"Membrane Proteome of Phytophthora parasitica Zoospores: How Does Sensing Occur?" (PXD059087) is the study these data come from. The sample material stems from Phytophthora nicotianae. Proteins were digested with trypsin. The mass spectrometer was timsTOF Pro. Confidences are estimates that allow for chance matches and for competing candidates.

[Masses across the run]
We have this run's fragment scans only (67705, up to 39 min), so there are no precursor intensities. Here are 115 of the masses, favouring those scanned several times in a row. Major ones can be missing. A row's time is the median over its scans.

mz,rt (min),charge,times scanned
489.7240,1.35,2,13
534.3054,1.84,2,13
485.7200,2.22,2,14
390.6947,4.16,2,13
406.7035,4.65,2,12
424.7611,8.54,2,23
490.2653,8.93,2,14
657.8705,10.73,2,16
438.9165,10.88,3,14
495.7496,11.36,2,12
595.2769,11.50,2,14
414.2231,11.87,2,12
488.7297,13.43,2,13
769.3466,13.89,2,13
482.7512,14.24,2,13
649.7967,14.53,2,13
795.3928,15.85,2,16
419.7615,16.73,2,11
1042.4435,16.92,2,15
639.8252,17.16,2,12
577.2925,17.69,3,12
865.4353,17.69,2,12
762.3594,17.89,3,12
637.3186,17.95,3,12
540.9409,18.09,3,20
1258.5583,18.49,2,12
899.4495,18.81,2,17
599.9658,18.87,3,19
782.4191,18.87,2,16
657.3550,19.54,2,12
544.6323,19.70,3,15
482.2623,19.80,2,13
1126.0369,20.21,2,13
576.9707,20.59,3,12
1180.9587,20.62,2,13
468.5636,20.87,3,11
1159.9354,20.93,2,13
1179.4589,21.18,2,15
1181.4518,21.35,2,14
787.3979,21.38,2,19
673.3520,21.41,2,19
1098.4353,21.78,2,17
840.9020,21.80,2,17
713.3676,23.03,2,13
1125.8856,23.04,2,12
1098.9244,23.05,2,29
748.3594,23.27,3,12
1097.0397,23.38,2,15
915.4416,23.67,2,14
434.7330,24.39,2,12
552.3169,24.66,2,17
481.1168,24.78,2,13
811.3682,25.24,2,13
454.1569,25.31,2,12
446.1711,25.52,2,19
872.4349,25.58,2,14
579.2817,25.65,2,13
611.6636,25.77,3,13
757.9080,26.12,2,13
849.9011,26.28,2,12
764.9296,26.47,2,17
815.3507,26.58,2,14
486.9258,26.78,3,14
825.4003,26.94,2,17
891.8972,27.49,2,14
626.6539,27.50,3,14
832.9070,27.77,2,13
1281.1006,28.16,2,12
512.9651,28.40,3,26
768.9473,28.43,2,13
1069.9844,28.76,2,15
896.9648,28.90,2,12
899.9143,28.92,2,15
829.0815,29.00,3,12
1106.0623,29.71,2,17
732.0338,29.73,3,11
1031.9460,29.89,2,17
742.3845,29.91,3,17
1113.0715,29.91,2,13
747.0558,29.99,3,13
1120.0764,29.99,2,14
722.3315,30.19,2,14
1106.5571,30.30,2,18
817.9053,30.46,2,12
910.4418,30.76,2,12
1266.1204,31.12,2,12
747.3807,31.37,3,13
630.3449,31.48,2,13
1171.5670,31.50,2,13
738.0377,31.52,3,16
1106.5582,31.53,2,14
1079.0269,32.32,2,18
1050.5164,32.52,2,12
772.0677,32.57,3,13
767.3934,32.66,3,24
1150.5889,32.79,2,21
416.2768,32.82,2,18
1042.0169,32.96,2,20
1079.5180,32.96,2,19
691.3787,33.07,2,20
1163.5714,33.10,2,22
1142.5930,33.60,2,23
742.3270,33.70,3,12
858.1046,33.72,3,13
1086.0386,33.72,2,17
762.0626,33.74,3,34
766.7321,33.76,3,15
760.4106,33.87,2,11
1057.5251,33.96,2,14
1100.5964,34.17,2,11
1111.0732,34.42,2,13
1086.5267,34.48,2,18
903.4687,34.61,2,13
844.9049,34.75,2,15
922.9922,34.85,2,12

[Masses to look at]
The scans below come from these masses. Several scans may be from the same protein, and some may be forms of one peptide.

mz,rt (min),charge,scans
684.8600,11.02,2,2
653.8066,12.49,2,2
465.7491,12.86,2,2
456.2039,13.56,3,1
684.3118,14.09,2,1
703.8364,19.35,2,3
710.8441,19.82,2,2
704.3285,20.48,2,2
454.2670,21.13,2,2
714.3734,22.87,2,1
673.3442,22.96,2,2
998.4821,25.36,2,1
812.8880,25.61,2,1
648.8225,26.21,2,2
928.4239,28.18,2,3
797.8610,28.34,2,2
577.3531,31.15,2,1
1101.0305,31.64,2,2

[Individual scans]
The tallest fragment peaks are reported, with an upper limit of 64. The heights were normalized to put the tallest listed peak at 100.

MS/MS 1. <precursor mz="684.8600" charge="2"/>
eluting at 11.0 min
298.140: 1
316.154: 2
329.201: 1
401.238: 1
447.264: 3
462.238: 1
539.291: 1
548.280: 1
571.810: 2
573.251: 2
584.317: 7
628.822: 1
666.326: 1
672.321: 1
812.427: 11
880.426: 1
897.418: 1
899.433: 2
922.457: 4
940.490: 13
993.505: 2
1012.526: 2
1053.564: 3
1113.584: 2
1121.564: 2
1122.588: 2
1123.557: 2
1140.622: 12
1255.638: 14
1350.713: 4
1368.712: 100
Annotation:
  298.140 b3-H2O
  316.154 b3
  447.264 y4
  462.238 y8-NH3^2
  539.291 b5-H2O
  584.317 y5
  812.427 y7
  922.457 b8
  940.490 y8
  993.505 b9
  1053.564 y9
  1121.564 b10
  1122.588 y10-H2O
  1123.557 y10-NH3
  1140.622 y10
  1255.638 y11
  1368.712 prec
Putative peptide: IDSLQEVHAQTK, probability 99%
From: Intraflagellar Transport Protein 72/74 (AM587_10011611, A0A0W8BXS2)

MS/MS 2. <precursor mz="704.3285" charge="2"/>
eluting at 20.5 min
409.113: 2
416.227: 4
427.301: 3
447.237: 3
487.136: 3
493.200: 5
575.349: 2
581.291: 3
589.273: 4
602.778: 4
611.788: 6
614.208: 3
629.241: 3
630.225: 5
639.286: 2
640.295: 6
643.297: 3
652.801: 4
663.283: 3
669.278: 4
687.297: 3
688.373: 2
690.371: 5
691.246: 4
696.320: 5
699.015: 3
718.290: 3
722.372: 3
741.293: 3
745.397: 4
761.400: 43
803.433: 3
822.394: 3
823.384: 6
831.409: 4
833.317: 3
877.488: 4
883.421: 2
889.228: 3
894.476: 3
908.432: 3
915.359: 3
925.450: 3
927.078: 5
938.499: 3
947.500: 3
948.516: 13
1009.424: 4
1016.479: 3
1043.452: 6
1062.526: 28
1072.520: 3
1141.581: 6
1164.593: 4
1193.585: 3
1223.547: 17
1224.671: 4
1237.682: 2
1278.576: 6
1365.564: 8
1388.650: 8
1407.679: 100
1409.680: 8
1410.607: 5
Annotation:
  575.349 y5
  602.778 y11-H2O^2
  611.788 y11^2
  629.241 b6-H2O
  630.225 b6-NH3
  690.371 y6
  718.290 b7
  761.400 y7
  833.317 b8
  915.359 b9-NH3
  947.500 y9
  1062.526 y10
Putative peptide: NAC[Carbamidomethyl]DSVADVSQ[Deamidated]LK, probability 85%
From: Protein arginine N-methyltransferase domain-containing protein (AM588_10003305, A0A0W8D6I9)

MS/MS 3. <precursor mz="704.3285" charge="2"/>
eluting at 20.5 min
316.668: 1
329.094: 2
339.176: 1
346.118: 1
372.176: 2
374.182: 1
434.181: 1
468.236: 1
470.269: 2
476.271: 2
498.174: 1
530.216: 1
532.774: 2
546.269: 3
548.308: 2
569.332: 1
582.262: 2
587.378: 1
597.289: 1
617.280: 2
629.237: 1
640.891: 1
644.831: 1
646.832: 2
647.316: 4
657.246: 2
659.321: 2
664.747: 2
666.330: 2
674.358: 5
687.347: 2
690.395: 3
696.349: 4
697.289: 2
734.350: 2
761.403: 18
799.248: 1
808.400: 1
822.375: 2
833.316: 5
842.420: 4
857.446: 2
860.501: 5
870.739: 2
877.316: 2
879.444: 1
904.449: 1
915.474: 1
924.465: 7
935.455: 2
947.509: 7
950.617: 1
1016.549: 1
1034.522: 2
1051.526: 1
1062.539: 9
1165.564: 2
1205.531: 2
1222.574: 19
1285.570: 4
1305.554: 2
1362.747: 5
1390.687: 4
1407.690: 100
The same precursor as scan 2 and at about the same time. Recurring here: scan 2's b8, y7, y9 and y10.
Annotation:
  329.094 b3-NH3
  346.118 b3
  476.271 y4
  629.237 b6-H2O
  647.316 y12^2
  761.403 y7
  833.316 b8
  947.509 y9
  1062.539 y10
  1205.531 y11-NH3
  1222.574 y11
Putative peptide: NAC[Carbamidomethyl]DSVADVSQ[Deamidated]LK, probability 95%
From: Protein arginine N-methyltransferase domain-containing protein (AM588_10003305, A0A0W8D6I9)

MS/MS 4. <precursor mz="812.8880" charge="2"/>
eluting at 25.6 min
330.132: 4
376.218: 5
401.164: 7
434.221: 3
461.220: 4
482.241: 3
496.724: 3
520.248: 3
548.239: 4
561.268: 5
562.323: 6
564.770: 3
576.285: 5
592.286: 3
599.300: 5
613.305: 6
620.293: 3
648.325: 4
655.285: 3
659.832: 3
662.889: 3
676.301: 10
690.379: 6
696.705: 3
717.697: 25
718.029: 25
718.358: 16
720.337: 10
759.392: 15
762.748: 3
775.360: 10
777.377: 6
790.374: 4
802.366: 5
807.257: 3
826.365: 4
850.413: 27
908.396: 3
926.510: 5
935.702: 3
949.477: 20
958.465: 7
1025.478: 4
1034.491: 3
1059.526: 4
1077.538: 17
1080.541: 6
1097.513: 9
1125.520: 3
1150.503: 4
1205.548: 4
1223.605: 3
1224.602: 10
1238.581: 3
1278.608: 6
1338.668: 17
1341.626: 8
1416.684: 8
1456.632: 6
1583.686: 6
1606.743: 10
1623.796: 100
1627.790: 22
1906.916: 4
Annotation:
  330.132 b3
  376.218 y3
  401.164 b4
  548.239 b5
  562.323 y5
  648.325 y11^2
  676.301 b6
  690.379 y6
  775.360 b7
  850.413 y7
  949.477 y8
  1059.526 y9-H2O
  1077.538 y9
  1150.503 b10
  1224.602 y10
  1278.608 y11-NH3
Putative peptide: DVDAFQVC[Carbamidomethyl]QSVTQK, probability 99%
From: Carboxypeptidase (AM587_10002137, A0A0W8C7W0)

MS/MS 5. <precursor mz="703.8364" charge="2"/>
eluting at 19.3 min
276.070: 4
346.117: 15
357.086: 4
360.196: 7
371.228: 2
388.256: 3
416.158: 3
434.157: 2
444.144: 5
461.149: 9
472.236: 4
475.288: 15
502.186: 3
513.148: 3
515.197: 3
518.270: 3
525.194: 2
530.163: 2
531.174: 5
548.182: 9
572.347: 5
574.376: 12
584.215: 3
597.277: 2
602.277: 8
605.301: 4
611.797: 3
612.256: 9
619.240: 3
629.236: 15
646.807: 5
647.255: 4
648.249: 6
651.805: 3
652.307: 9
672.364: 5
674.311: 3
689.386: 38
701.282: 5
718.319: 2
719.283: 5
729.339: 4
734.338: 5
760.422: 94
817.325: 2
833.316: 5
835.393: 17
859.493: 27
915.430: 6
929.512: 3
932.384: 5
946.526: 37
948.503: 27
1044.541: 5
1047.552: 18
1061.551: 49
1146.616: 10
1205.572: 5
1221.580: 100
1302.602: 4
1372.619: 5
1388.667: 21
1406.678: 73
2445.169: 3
Relative to scan 2, this peptide measures about 0.98 Da lighter. Recurring here: scan 2's b8. Shifted by that mass: scan 2's y6 to 689.386, y7 to 760.422, y9 to 946.526, y10 to 1061.551.
Annotation:
  346.117 b3
  371.228 y3-NH3
  388.256 y3
  461.149 b4
  475.288 y4
  530.163 b5-H2O
  548.182 b5
  629.236 b6-H2O
  646.807 y12^2
  647.255 b6
  672.364 y6-NH3
  689.386 y6
  760.422 y7
  833.316 b8
  859.493 y8
  929.512 y9-NH3
  932.384 b9
  946.526 y9
  1044.541 y10-NH3
  1061.551 y10
  1221.580 y11
Putative peptide: NAC[Carbamidomethyl]DSVADVSQLK, probability 99%
From: Protein arginine N-methyltransferase domain-containing protein (AM588_10003305, A0A0W8D6I9)
Looks chimeric with: M[Oxidation]IVVLTESGNTAR, charge 2, m/z 703.88; its peaks: b3 360.196, y5 518.270, b5 572.347, y6 605.301, y8 835.393, y10 1047.552, y11 1146.616

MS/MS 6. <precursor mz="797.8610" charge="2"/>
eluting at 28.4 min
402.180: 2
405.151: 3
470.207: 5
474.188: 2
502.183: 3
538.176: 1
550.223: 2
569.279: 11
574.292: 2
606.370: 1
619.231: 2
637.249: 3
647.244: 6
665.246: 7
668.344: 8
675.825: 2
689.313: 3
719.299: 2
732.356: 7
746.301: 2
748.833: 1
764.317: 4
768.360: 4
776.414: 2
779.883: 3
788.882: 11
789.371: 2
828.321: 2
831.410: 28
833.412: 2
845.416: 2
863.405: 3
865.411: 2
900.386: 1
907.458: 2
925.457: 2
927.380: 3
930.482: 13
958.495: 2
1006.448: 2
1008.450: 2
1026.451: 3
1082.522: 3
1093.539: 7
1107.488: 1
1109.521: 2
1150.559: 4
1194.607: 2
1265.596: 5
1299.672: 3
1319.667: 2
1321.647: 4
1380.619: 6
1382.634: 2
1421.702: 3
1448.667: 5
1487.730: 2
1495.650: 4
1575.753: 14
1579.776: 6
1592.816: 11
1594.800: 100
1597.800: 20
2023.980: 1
Annotation:
  470.207 y3
  474.188 a5
  502.183 b5
  569.279 y4
  637.249 a6
  647.244 b6-H2O
  665.246 b6
  668.344 y5
  746.301 b7-H2O
  764.317 b7
  831.410 y6
  927.380 b8
  930.482 y7
  1008.450 b9-H2O
  1026.451 b9
  1093.539 y8
  1107.488 b10-H2O
  1150.559 y9
  1265.596 y10
  1380.619 y11
  1495.650 y12
Putative peptide: VDDN[Deamidated]GYVYVVC[Carbamidomethyl]YK, probability 99%
From: SMP-30/Gluconolactonase/LRE-like region domain-containing protein (L916_07903, W2J3P6)

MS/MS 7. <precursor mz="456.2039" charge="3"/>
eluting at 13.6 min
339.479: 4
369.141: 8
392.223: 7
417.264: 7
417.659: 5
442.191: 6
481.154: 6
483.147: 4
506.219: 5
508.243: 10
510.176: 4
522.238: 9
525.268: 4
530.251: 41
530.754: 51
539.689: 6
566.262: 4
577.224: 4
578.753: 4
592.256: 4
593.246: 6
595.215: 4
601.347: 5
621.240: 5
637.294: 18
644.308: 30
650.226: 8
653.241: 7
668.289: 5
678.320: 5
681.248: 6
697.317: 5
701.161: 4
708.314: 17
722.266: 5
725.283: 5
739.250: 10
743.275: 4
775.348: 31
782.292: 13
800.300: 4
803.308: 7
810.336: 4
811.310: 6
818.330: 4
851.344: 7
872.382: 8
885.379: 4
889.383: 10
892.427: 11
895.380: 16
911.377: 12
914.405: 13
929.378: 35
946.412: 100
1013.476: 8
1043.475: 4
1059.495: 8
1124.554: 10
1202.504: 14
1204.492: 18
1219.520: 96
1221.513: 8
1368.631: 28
Annotation:
  392.223 y4
  530.251 y10^2
  530.754 y10^2 13C
  592.256 b5
  644.308 y6
  775.348 y7
  889.383 y8
  929.378 y9-NH3
  946.412 y9
  1059.495 y10
  1202.504 y11-NH3
  1219.520 y11
Putative peptide: FC[Carbamidomethyl]LGNMHDGSTK, probability 99%
From: GOLD domain-containing protein (L915_15980, W2IAN3)

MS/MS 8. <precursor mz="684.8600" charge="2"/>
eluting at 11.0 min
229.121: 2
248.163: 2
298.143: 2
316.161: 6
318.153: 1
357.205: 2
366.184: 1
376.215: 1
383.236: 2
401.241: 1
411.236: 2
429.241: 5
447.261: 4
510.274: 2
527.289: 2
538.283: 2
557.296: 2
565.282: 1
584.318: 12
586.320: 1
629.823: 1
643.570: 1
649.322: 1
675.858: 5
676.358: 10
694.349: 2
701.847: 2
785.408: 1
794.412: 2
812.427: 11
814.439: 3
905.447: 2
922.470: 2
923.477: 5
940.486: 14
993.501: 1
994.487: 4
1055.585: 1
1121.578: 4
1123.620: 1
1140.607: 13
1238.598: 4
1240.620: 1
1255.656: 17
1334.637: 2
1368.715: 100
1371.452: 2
Same precursor as scan 1 and at about the same time. The peaks in common include that scan's b9, b10, y4, y5, y7, y8, y10 and y11.
Annotation:
  229.121 b2
  248.163 y2
  298.143 b3-H2O
  376.215 y3
  401.241 a4
  429.241 b4
  447.261 y4
  527.289 y9^2
  557.296 b5
  584.318 y5
  675.858 prec-H2O^2
  676.358 prec-NH3^2
  785.408 b7
  794.412 y7-H2O
  812.427 y7
  905.447 b8-NH3
  922.470 b8
  923.477 y8-NH3
  940.486 y8
  993.501 b9
  1121.578 b10
  1140.607 y10
  1238.598 y11-NH3
  1255.656 y11
  1368.715 prec
Putative peptide: IDSLQEVHAQTK, probability 99%
From: Intraflagellar Transport Protein 72/74 (AM587_10011611, A0A0W8BXS2)

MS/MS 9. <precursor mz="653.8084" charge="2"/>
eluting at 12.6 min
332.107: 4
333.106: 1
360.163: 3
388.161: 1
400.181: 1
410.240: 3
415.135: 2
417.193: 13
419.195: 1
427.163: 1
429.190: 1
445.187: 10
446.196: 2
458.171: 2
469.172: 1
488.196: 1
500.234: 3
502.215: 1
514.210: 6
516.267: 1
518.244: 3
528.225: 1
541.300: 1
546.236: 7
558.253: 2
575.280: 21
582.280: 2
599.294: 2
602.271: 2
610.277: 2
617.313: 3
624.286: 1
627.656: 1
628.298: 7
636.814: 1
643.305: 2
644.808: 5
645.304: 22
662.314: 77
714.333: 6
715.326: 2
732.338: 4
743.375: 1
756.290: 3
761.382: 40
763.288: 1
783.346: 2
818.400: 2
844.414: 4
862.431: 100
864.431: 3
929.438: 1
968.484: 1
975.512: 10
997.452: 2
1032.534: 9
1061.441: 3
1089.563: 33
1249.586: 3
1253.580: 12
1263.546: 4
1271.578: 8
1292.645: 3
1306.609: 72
Annotation:
  332.107 b4
  417.193 a5
  445.187 b5
  518.244 a6
  528.225 b6-H2O
  546.236 b6
  558.253 y5-NH3
  575.280 y5
  617.313 a7
  644.808 prec-H2O^2
  645.304 b7
  662.314 y6
  714.333 b8-H2O
  732.338 b8
  743.375 y7-H2O
  761.382 y7
  844.414 y8-H2O
  862.431 y8
  975.512 y9
  1032.534 y10
  1089.563 y11
  1249.586 y12
  1306.609 prec
Putative peptide: GC[Carbamidomethyl]GGITVSPTSDR, probability 99%
From: SMP-30/Gluconolactonase/LRE-like region domain-containing protein (L916_07903, W2J3P6)

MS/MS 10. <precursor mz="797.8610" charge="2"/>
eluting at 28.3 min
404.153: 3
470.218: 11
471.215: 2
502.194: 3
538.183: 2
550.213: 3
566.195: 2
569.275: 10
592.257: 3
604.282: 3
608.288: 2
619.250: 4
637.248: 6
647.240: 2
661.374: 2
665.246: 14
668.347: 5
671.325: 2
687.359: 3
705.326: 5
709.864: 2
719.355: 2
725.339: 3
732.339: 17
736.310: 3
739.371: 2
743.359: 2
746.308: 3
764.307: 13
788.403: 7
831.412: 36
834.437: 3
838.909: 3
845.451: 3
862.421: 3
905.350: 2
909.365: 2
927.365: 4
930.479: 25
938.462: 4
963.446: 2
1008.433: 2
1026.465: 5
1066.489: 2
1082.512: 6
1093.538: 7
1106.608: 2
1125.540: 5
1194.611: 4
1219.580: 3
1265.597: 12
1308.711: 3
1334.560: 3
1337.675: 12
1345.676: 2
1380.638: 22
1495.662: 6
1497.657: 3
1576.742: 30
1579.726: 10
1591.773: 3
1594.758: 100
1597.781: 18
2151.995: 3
Same precursor as scan 6 and at about the same time. Recurring here: that scan's y4, y5, y6, y7, y8, y10, y11 and y12.
Annotation:
  470.218 y3
  569.275 y4
  637.248 a6
  647.240 b6-H2O
  665.246 b6
  668.347 y5
  746.308 b7-H2O
  764.307 b7
  831.412 y6
  909.365 b8-H2O
  927.365 b8
  930.479 y7
  1008.433 b9-H2O
  1026.465 b9
  1093.538 y8
  1265.597 y10
  1380.638 y11
  1495.662 y12
Putative peptide: VDDN[Deamidated]GYVYVVC[Carbamidomethyl]YK, probability 98%
From: SMP-30/Gluconolactonase/LRE-like region domain-containing protein (L916_07903, W2J3P6)

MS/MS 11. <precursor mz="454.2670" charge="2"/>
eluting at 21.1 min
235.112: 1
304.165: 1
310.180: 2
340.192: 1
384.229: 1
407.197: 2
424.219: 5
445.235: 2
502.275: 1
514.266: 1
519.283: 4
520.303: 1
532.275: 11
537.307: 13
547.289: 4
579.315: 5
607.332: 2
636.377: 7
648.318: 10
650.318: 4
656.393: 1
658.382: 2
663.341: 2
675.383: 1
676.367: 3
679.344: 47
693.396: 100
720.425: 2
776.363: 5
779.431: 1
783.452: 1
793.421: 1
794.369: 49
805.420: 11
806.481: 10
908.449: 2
Annotation:
  310.180 y2
  384.229 GVLN internal
  407.197 y3-NH3
  424.219 y3
  537.307 y4
  636.377 y5
  676.367 y6-NH3
  693.396 y6
  806.481 y7
Putative peptide: TLGVLNYK, probability 99%
From: SMP-30/Gluconolactonase/LRE-like region domain-containing protein (L916_07903, W2J3P6)

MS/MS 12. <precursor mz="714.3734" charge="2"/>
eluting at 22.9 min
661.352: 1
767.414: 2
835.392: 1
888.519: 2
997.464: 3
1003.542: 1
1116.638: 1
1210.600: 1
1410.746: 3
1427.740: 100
Annotation:
  661.352 y6
  888.519 y8
  1003.542 y9
  1116.638 y10
  1210.600 b11
  1427.740 prec
Putative peptide: [Gln->pyro-Glu]-QAELDKVNTLDAK, probability 90%
From: Intraflagellar Transport Protein 72/74 (AM587_10011611, A0A0W8BXS2)

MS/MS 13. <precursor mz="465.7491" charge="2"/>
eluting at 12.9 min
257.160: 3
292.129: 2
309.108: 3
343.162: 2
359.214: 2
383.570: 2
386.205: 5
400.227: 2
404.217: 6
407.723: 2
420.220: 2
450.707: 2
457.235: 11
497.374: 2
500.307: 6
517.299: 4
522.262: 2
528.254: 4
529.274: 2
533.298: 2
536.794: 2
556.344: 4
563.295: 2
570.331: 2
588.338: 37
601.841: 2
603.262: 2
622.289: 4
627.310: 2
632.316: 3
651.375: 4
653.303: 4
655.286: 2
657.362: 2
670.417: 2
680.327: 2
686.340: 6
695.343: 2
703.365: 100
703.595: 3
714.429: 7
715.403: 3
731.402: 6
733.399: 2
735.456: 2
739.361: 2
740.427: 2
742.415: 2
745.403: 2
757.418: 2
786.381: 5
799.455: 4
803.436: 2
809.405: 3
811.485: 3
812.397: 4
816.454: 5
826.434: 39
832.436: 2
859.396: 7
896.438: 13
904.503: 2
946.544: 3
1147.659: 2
Annotation:
  257.160 y2-H2O
  343.162 b3
  386.205 y3-H2O
  404.217 y3
  457.235 prec-NH3^2
  517.299 y4
  570.331 y5-H2O
  588.338 y5
  686.340 y6-NH3
  703.365 y6
  816.454 y7
Putative peptide: NLDALEQK, probability 99%
From: Intraflagellar Transport Protein 72/74 (AM587_10011611, A0A0W8BXS2)

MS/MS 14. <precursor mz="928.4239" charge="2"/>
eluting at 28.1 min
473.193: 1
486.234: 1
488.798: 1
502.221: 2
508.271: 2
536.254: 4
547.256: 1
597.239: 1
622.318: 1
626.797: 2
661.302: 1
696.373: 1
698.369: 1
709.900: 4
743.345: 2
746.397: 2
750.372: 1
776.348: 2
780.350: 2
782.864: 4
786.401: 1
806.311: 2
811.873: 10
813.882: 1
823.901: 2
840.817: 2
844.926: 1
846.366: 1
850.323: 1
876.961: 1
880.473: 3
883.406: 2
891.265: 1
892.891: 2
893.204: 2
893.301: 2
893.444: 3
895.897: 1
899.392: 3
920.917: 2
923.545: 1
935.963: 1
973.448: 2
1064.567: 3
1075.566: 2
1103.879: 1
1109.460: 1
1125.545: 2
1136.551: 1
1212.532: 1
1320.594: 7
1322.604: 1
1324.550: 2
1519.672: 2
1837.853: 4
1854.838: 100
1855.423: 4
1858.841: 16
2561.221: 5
Annotation:
  536.254 b5
  782.864 y13^2
  883.406 b8
  892.891 y15^2
  973.448 y8
  1320.594 y11
Putative peptide: AYGPFPSYPEEEQVDK, probability 90%
From: GOLD domain-containing protein (L915_15980, W2IAN3)

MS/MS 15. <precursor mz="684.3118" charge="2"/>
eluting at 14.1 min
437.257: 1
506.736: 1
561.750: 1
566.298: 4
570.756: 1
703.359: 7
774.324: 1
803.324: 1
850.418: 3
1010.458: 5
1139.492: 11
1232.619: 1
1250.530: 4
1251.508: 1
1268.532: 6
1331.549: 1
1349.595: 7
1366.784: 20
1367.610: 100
Annotation:
  437.257 y3
  561.750 y8-NH3^2
  566.298 y4
  703.359 y5
  850.418 y6
  1010.458 y7
  1139.492 y8
  1250.530 y9-H2O
  1251.508 y9-NH3
  1268.532 y9
  1367.610 prec
Putative peptide: VEEC[Carbamidomethyl]FHEYVR, probability 99%
From: GOLD domain-containing protein (L915_15980, W2IAN3)

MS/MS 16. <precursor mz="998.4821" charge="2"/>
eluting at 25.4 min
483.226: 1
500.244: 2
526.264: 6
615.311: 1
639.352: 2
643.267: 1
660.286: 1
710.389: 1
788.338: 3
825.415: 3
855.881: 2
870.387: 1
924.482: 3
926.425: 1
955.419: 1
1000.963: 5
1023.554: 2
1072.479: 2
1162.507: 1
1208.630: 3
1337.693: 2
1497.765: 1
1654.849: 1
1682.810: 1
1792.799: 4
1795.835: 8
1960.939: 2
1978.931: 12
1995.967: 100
Annotation:
  483.226 b5-NH3
  500.244 b5
  526.264 y4
  639.352 y5
  660.286 b6
  710.389 y6
  788.338 b7
  825.415 y7
  924.482 y8
  955.419 b9-H2O
  1023.554 y9
  1072.479 b10
  1208.630 y11
  1795.835 y16
  1995.967 prec
Putative peptide: TVNNAC[Carbamidomethyl]QGQVVDAISTYR, probability 99%
From: SMP-30/Gluconolactonase/LRE-like region domain-containing protein (L916_07903, W2J3P6)

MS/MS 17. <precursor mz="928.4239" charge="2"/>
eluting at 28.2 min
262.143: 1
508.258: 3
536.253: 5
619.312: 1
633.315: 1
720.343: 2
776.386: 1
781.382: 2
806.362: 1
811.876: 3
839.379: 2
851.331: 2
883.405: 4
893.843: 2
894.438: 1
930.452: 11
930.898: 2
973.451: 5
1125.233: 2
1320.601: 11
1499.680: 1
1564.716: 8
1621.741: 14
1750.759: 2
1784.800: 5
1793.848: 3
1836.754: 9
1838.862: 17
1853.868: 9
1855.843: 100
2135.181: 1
The same precursor as scan 14 and at about the same time. Recurring here: scan 14's b5, b8, y8 and y11.
Annotation:
  262.143 y2
  508.258 a5
  536.253 b5
  633.315 b6
  720.343 b7
  883.405 b8
  973.451 y8
  1320.601 y11
  1564.716 y13
  1621.741 y14
  1784.800 y15
  1855.843 prec
Putative peptide: AYGPFPSYPEEEQVDK, probability 99%
From: GOLD domain-containing protein (L915_15980, W2IAN3)

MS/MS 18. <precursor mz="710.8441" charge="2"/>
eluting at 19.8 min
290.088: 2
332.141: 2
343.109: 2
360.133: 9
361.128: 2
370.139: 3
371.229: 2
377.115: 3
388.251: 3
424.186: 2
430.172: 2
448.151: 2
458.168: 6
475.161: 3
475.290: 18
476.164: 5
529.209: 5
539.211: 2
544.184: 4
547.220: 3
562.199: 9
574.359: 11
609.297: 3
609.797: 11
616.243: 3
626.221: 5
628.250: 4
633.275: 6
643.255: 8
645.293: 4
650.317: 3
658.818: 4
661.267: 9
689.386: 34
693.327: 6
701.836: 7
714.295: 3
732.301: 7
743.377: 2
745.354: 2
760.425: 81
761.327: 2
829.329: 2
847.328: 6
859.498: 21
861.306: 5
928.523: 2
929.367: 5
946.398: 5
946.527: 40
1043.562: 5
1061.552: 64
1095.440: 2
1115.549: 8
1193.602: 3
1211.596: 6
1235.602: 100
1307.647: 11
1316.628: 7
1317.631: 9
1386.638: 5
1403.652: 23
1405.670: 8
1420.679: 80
Compared with scan 5, the neutral mass is about 14.02 Da heavier. Recurring here: scan 5's y4, y6, y7, y8, y9 and y10. Shifted by that mass: that scan's b3 to 360.133, b4 to 475.161, b5 to 562.199, b6 to 661.267, b8 to 847.328.
Annotation:
  332.141 a3
  343.109 b3-NH3
  360.133 b3
  371.229 y3-NH3
  377.115 C[Propionamide]DS internal
  448.151 AC[Propionamide]DS internal
  475.161 b4
  475.290 y4
  544.184 b5-H2O
  562.199 b5
  574.359 y5
  609.297 y11-H2O^2
  609.797 y11-NH3^2
  643.255 b6-H2O
  661.267 b6
  689.386 y6
  701.836 prec-H2O^2
  714.295 b7-H2O
  732.301 b7
  760.425 y7
  847.328 b8
  859.498 y8
  928.523 y9-H2O
  929.367 b9-NH3
  946.398 b9
  946.527 y9
  1061.552 y10
  1235.602 y11
  1420.679 prec
Putative peptide: NAC[Propionamide]DSVADVSQLK, probability 75%
From: Protein arginine N-methyltransferase domain-containing protein (AM588_10003305, A0A0W8D6I9), if the peptide is right

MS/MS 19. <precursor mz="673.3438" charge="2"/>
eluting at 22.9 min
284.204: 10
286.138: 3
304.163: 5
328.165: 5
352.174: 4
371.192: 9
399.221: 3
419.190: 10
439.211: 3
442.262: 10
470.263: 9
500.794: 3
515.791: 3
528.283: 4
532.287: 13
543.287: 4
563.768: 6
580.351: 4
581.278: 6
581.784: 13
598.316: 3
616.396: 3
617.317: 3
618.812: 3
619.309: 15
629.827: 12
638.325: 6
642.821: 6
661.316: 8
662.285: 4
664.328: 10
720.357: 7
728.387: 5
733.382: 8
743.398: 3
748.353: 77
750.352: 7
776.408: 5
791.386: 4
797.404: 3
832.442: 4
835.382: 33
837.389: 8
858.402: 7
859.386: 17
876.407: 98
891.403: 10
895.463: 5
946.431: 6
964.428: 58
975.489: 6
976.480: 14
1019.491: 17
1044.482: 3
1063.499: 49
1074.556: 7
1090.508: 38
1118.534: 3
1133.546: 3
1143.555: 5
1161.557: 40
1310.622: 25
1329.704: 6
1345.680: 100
Annotation:
  304.163 y2
  371.192 b4
  419.190 y3
  470.263 b5
  581.278 y10^2
  598.316 b6
  661.316 y5
  664.328 prec-H2O^2
  748.353 y6
  858.402 y7-H2O
  859.386 y7-NH3
  876.407 y7
  975.489 y8
  1090.508 y9
  1161.557 y10
Putative peptide: ALADVQSELDER, probability 90%
From: Intraflagellar Transport Protein 72/74 (AM587_10011611, A0A0W8BXS2)

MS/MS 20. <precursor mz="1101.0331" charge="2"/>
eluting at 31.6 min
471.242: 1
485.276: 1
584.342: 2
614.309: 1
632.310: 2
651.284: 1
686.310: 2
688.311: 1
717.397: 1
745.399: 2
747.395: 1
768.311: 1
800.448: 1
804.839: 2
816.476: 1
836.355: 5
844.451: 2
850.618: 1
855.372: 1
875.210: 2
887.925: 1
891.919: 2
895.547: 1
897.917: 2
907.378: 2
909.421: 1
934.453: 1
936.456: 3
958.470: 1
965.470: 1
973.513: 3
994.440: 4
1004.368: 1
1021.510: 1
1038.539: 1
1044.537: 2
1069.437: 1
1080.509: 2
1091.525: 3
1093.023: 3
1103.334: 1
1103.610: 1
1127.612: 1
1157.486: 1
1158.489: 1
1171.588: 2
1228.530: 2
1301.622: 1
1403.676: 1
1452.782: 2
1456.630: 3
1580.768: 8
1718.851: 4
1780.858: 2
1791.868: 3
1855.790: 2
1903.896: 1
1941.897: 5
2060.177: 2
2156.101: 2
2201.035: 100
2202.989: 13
Annotation: none made
Putative peptide: no reliable match

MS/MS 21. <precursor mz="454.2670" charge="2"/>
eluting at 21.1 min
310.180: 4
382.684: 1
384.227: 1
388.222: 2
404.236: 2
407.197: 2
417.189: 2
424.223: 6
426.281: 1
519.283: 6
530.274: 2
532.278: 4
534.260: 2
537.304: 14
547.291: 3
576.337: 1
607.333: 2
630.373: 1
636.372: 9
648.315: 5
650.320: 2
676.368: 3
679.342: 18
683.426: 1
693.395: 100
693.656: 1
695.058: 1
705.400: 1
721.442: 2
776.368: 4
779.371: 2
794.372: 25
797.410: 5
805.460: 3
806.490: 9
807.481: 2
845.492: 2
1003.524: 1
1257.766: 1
Same precursor as scan 11 and at about the same time. Recurring here: that scan's y2, y3, y4, y5, y6 and y7.
Annotation:
  310.180 y2
  384.227 GVLN internal
  407.197 y3-NH3
  424.223 y3
  537.304 y4
  636.372 y5
  676.368 y6-NH3
  693.395 y6
  806.490 y7
Putative peptide: TLGVLNYK, probability 99%
From: SMP-30/Gluconolactonase/LRE-like region domain-containing protein (L916_07903, W2J3P6)

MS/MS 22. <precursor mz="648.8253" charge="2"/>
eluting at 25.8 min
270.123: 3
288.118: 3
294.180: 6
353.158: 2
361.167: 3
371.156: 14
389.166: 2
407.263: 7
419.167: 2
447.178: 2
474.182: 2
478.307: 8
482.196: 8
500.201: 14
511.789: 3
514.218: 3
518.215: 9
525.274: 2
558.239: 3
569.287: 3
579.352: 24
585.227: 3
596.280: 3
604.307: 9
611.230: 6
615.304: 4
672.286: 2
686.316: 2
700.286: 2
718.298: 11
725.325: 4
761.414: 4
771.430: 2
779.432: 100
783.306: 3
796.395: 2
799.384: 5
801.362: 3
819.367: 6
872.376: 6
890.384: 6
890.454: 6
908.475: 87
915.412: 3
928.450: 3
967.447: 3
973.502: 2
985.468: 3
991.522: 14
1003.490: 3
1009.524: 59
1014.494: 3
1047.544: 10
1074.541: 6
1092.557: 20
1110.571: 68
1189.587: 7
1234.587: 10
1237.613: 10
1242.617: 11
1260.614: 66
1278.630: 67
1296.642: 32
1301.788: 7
Annotation:
  288.118 b3
  294.180 y2
  371.156 b4-H2O
  389.166 b4
  407.263 y3
  478.307 y4
  500.201 b5-H2O
  518.215 b5
  579.352 y5
  604.307 y11-H2O^2
  700.286 b7-H2O
  718.298 b7
  761.414 y7-H2O
  779.432 y7
  872.376 b9-H2O
  890.384 b9
  890.454 y8-H2O
  908.475 y8
  991.522 y9-H2O
  1009.524 y9
  1092.557 y10-H2O
  1110.571 y10
  1296.642 prec
Putative peptide: ADTTEEATALFK, probability 99%
From: SMP-30/Gluconolactonase/LRE-like region domain-containing protein (L916_07903, W2J3P6)

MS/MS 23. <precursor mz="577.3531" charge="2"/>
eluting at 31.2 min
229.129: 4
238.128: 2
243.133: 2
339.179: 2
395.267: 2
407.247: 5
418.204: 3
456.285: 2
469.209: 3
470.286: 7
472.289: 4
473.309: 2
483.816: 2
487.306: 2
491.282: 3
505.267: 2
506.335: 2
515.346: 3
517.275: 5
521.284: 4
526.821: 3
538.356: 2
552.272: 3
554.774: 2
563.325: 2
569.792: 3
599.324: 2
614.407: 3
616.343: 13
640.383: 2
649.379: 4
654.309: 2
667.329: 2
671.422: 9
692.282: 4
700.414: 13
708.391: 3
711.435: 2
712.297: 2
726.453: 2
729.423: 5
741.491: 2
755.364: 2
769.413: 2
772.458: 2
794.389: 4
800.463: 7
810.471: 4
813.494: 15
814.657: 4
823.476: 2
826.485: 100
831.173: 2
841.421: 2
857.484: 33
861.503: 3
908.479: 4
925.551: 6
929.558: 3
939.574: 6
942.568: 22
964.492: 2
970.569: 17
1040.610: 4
Annotation:
  418.204 y3
  470.286 y8^2
  517.275 y4
  538.356 b5
  599.324 y5-NH3
  616.343 y5
  729.423 y6
  826.485 y7
  939.574 y8
  1040.610 y9
Putative peptide: ITLPIVVENR, probability 99%
From: J domain-containing protein (L914_20899, W2M5F8)

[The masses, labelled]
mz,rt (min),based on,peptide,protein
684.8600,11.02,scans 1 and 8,IDSLQEVHAQTK,Intraflagellar Transport Protein 72/74 (A0A0W8BXS2)
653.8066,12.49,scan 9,GC[Carbamidomethyl]GGITVSPTSDR,SMP-30/Gluconolactonase/LRE-like region domain-containing protein (W2J3P6)
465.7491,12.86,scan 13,NLDALEQK,Intraflagellar Transport Protein 72/74 (A0A0W8BXS2)
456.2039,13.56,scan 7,FC[Carbamidomethyl]LGNMHDGSTK,GOLD domain-containing protein (W2IAN3)
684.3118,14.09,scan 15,VEEC[Carbamidomethyl]FHEYVR,GOLD domain-containing protein (W2IAN3)
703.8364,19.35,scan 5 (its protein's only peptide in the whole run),NAC[Carbamidomethyl]DSVADVSQLK,Protein arginine N-methyltransferase domain-containing protein (A0A0W8D6I9) (rests on one peptide)
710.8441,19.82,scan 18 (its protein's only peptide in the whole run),NAC[Propionamide]DSVADVSQLK (uncertain),"Protein arginine N-methyltransferase domain-containing protein (A0A0W8D6I9), if the peptide is right (rests on one peptide)"
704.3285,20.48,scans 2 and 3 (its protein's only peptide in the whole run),NAC[Carbamidomethyl]DSVADVSQ[Deamidated]LK,Protein arginine N-methyltransferase domain-containing protein (A0A0W8D6I9) (rests on one peptide)
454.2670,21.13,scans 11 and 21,TLGVLNYK,SMP-30/Gluconolactonase/LRE-like region domain-containing protein (W2J3P6)
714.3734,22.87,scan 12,[Gln->pyro-Glu]-QAELDKVNTLDAK,Intraflagellar Transport Protein 72/74 (A0A0W8BXS2)
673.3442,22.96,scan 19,ALADVQSELDER,Intraflagellar Transport Protein 72/74 (A0A0W8BXS2)
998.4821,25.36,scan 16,TVNNAC[Carbamidomethyl]QGQVVDAISTYR,SMP-30/Gluconolactonase/LRE-like region domain-containing protein (W2J3P6)
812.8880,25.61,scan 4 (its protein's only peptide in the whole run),DVDAFQVC[Carbamidomethyl]QSVTQK,Carboxypeptidase (A0A0W8C7W0) (rests on one peptide)
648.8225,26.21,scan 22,ADTTEEATALFK,SMP-30/Gluconolactonase/LRE-like region domain-containing protein (W2J3P6)
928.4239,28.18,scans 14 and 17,AYGPFPSYPEEEQVDK,GOLD domain-containing protein (W2IAN3)
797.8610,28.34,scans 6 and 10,VDDN[Deamidated]GYVYVVC[Carbamidomethyl]YK,SMP-30/Gluconolactonase/LRE-like region domain-containing protein (W2J3P6)
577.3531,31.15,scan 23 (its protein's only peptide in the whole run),ITLPIVVENR,J domain-containing protein (W2M5F8) (rests on one peptide)
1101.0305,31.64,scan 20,unknown,-

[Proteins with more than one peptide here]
- Scans 1, 8, 12, 13 and 19: 4 peptides of Intraflagellar Transport Protein 72/74 (AM587_10011611, A0A0W8BXS2). These scans cover residues 1176-1187, 1289-1301, 1326-1337 and 1380-1387 of its 1447 residues.
- Scans 6, 9, 10, 11, 16, 21 and 22: 5 peptides of SMP-30/Gluconolactonase/LRE-like region domain-containing protein (L916_07903, W2J3P6). These scans cover residues 64-75, 480-492, 502-527 and 662-674 of its 734 residues.
- Scans 7, 14, 15 and 17: 3 peptides of GOLD domain-containing protein (L915_15980, W2IAN3). These scans cover residues 35-44, 68-83 and 119-130 of its 241 residues.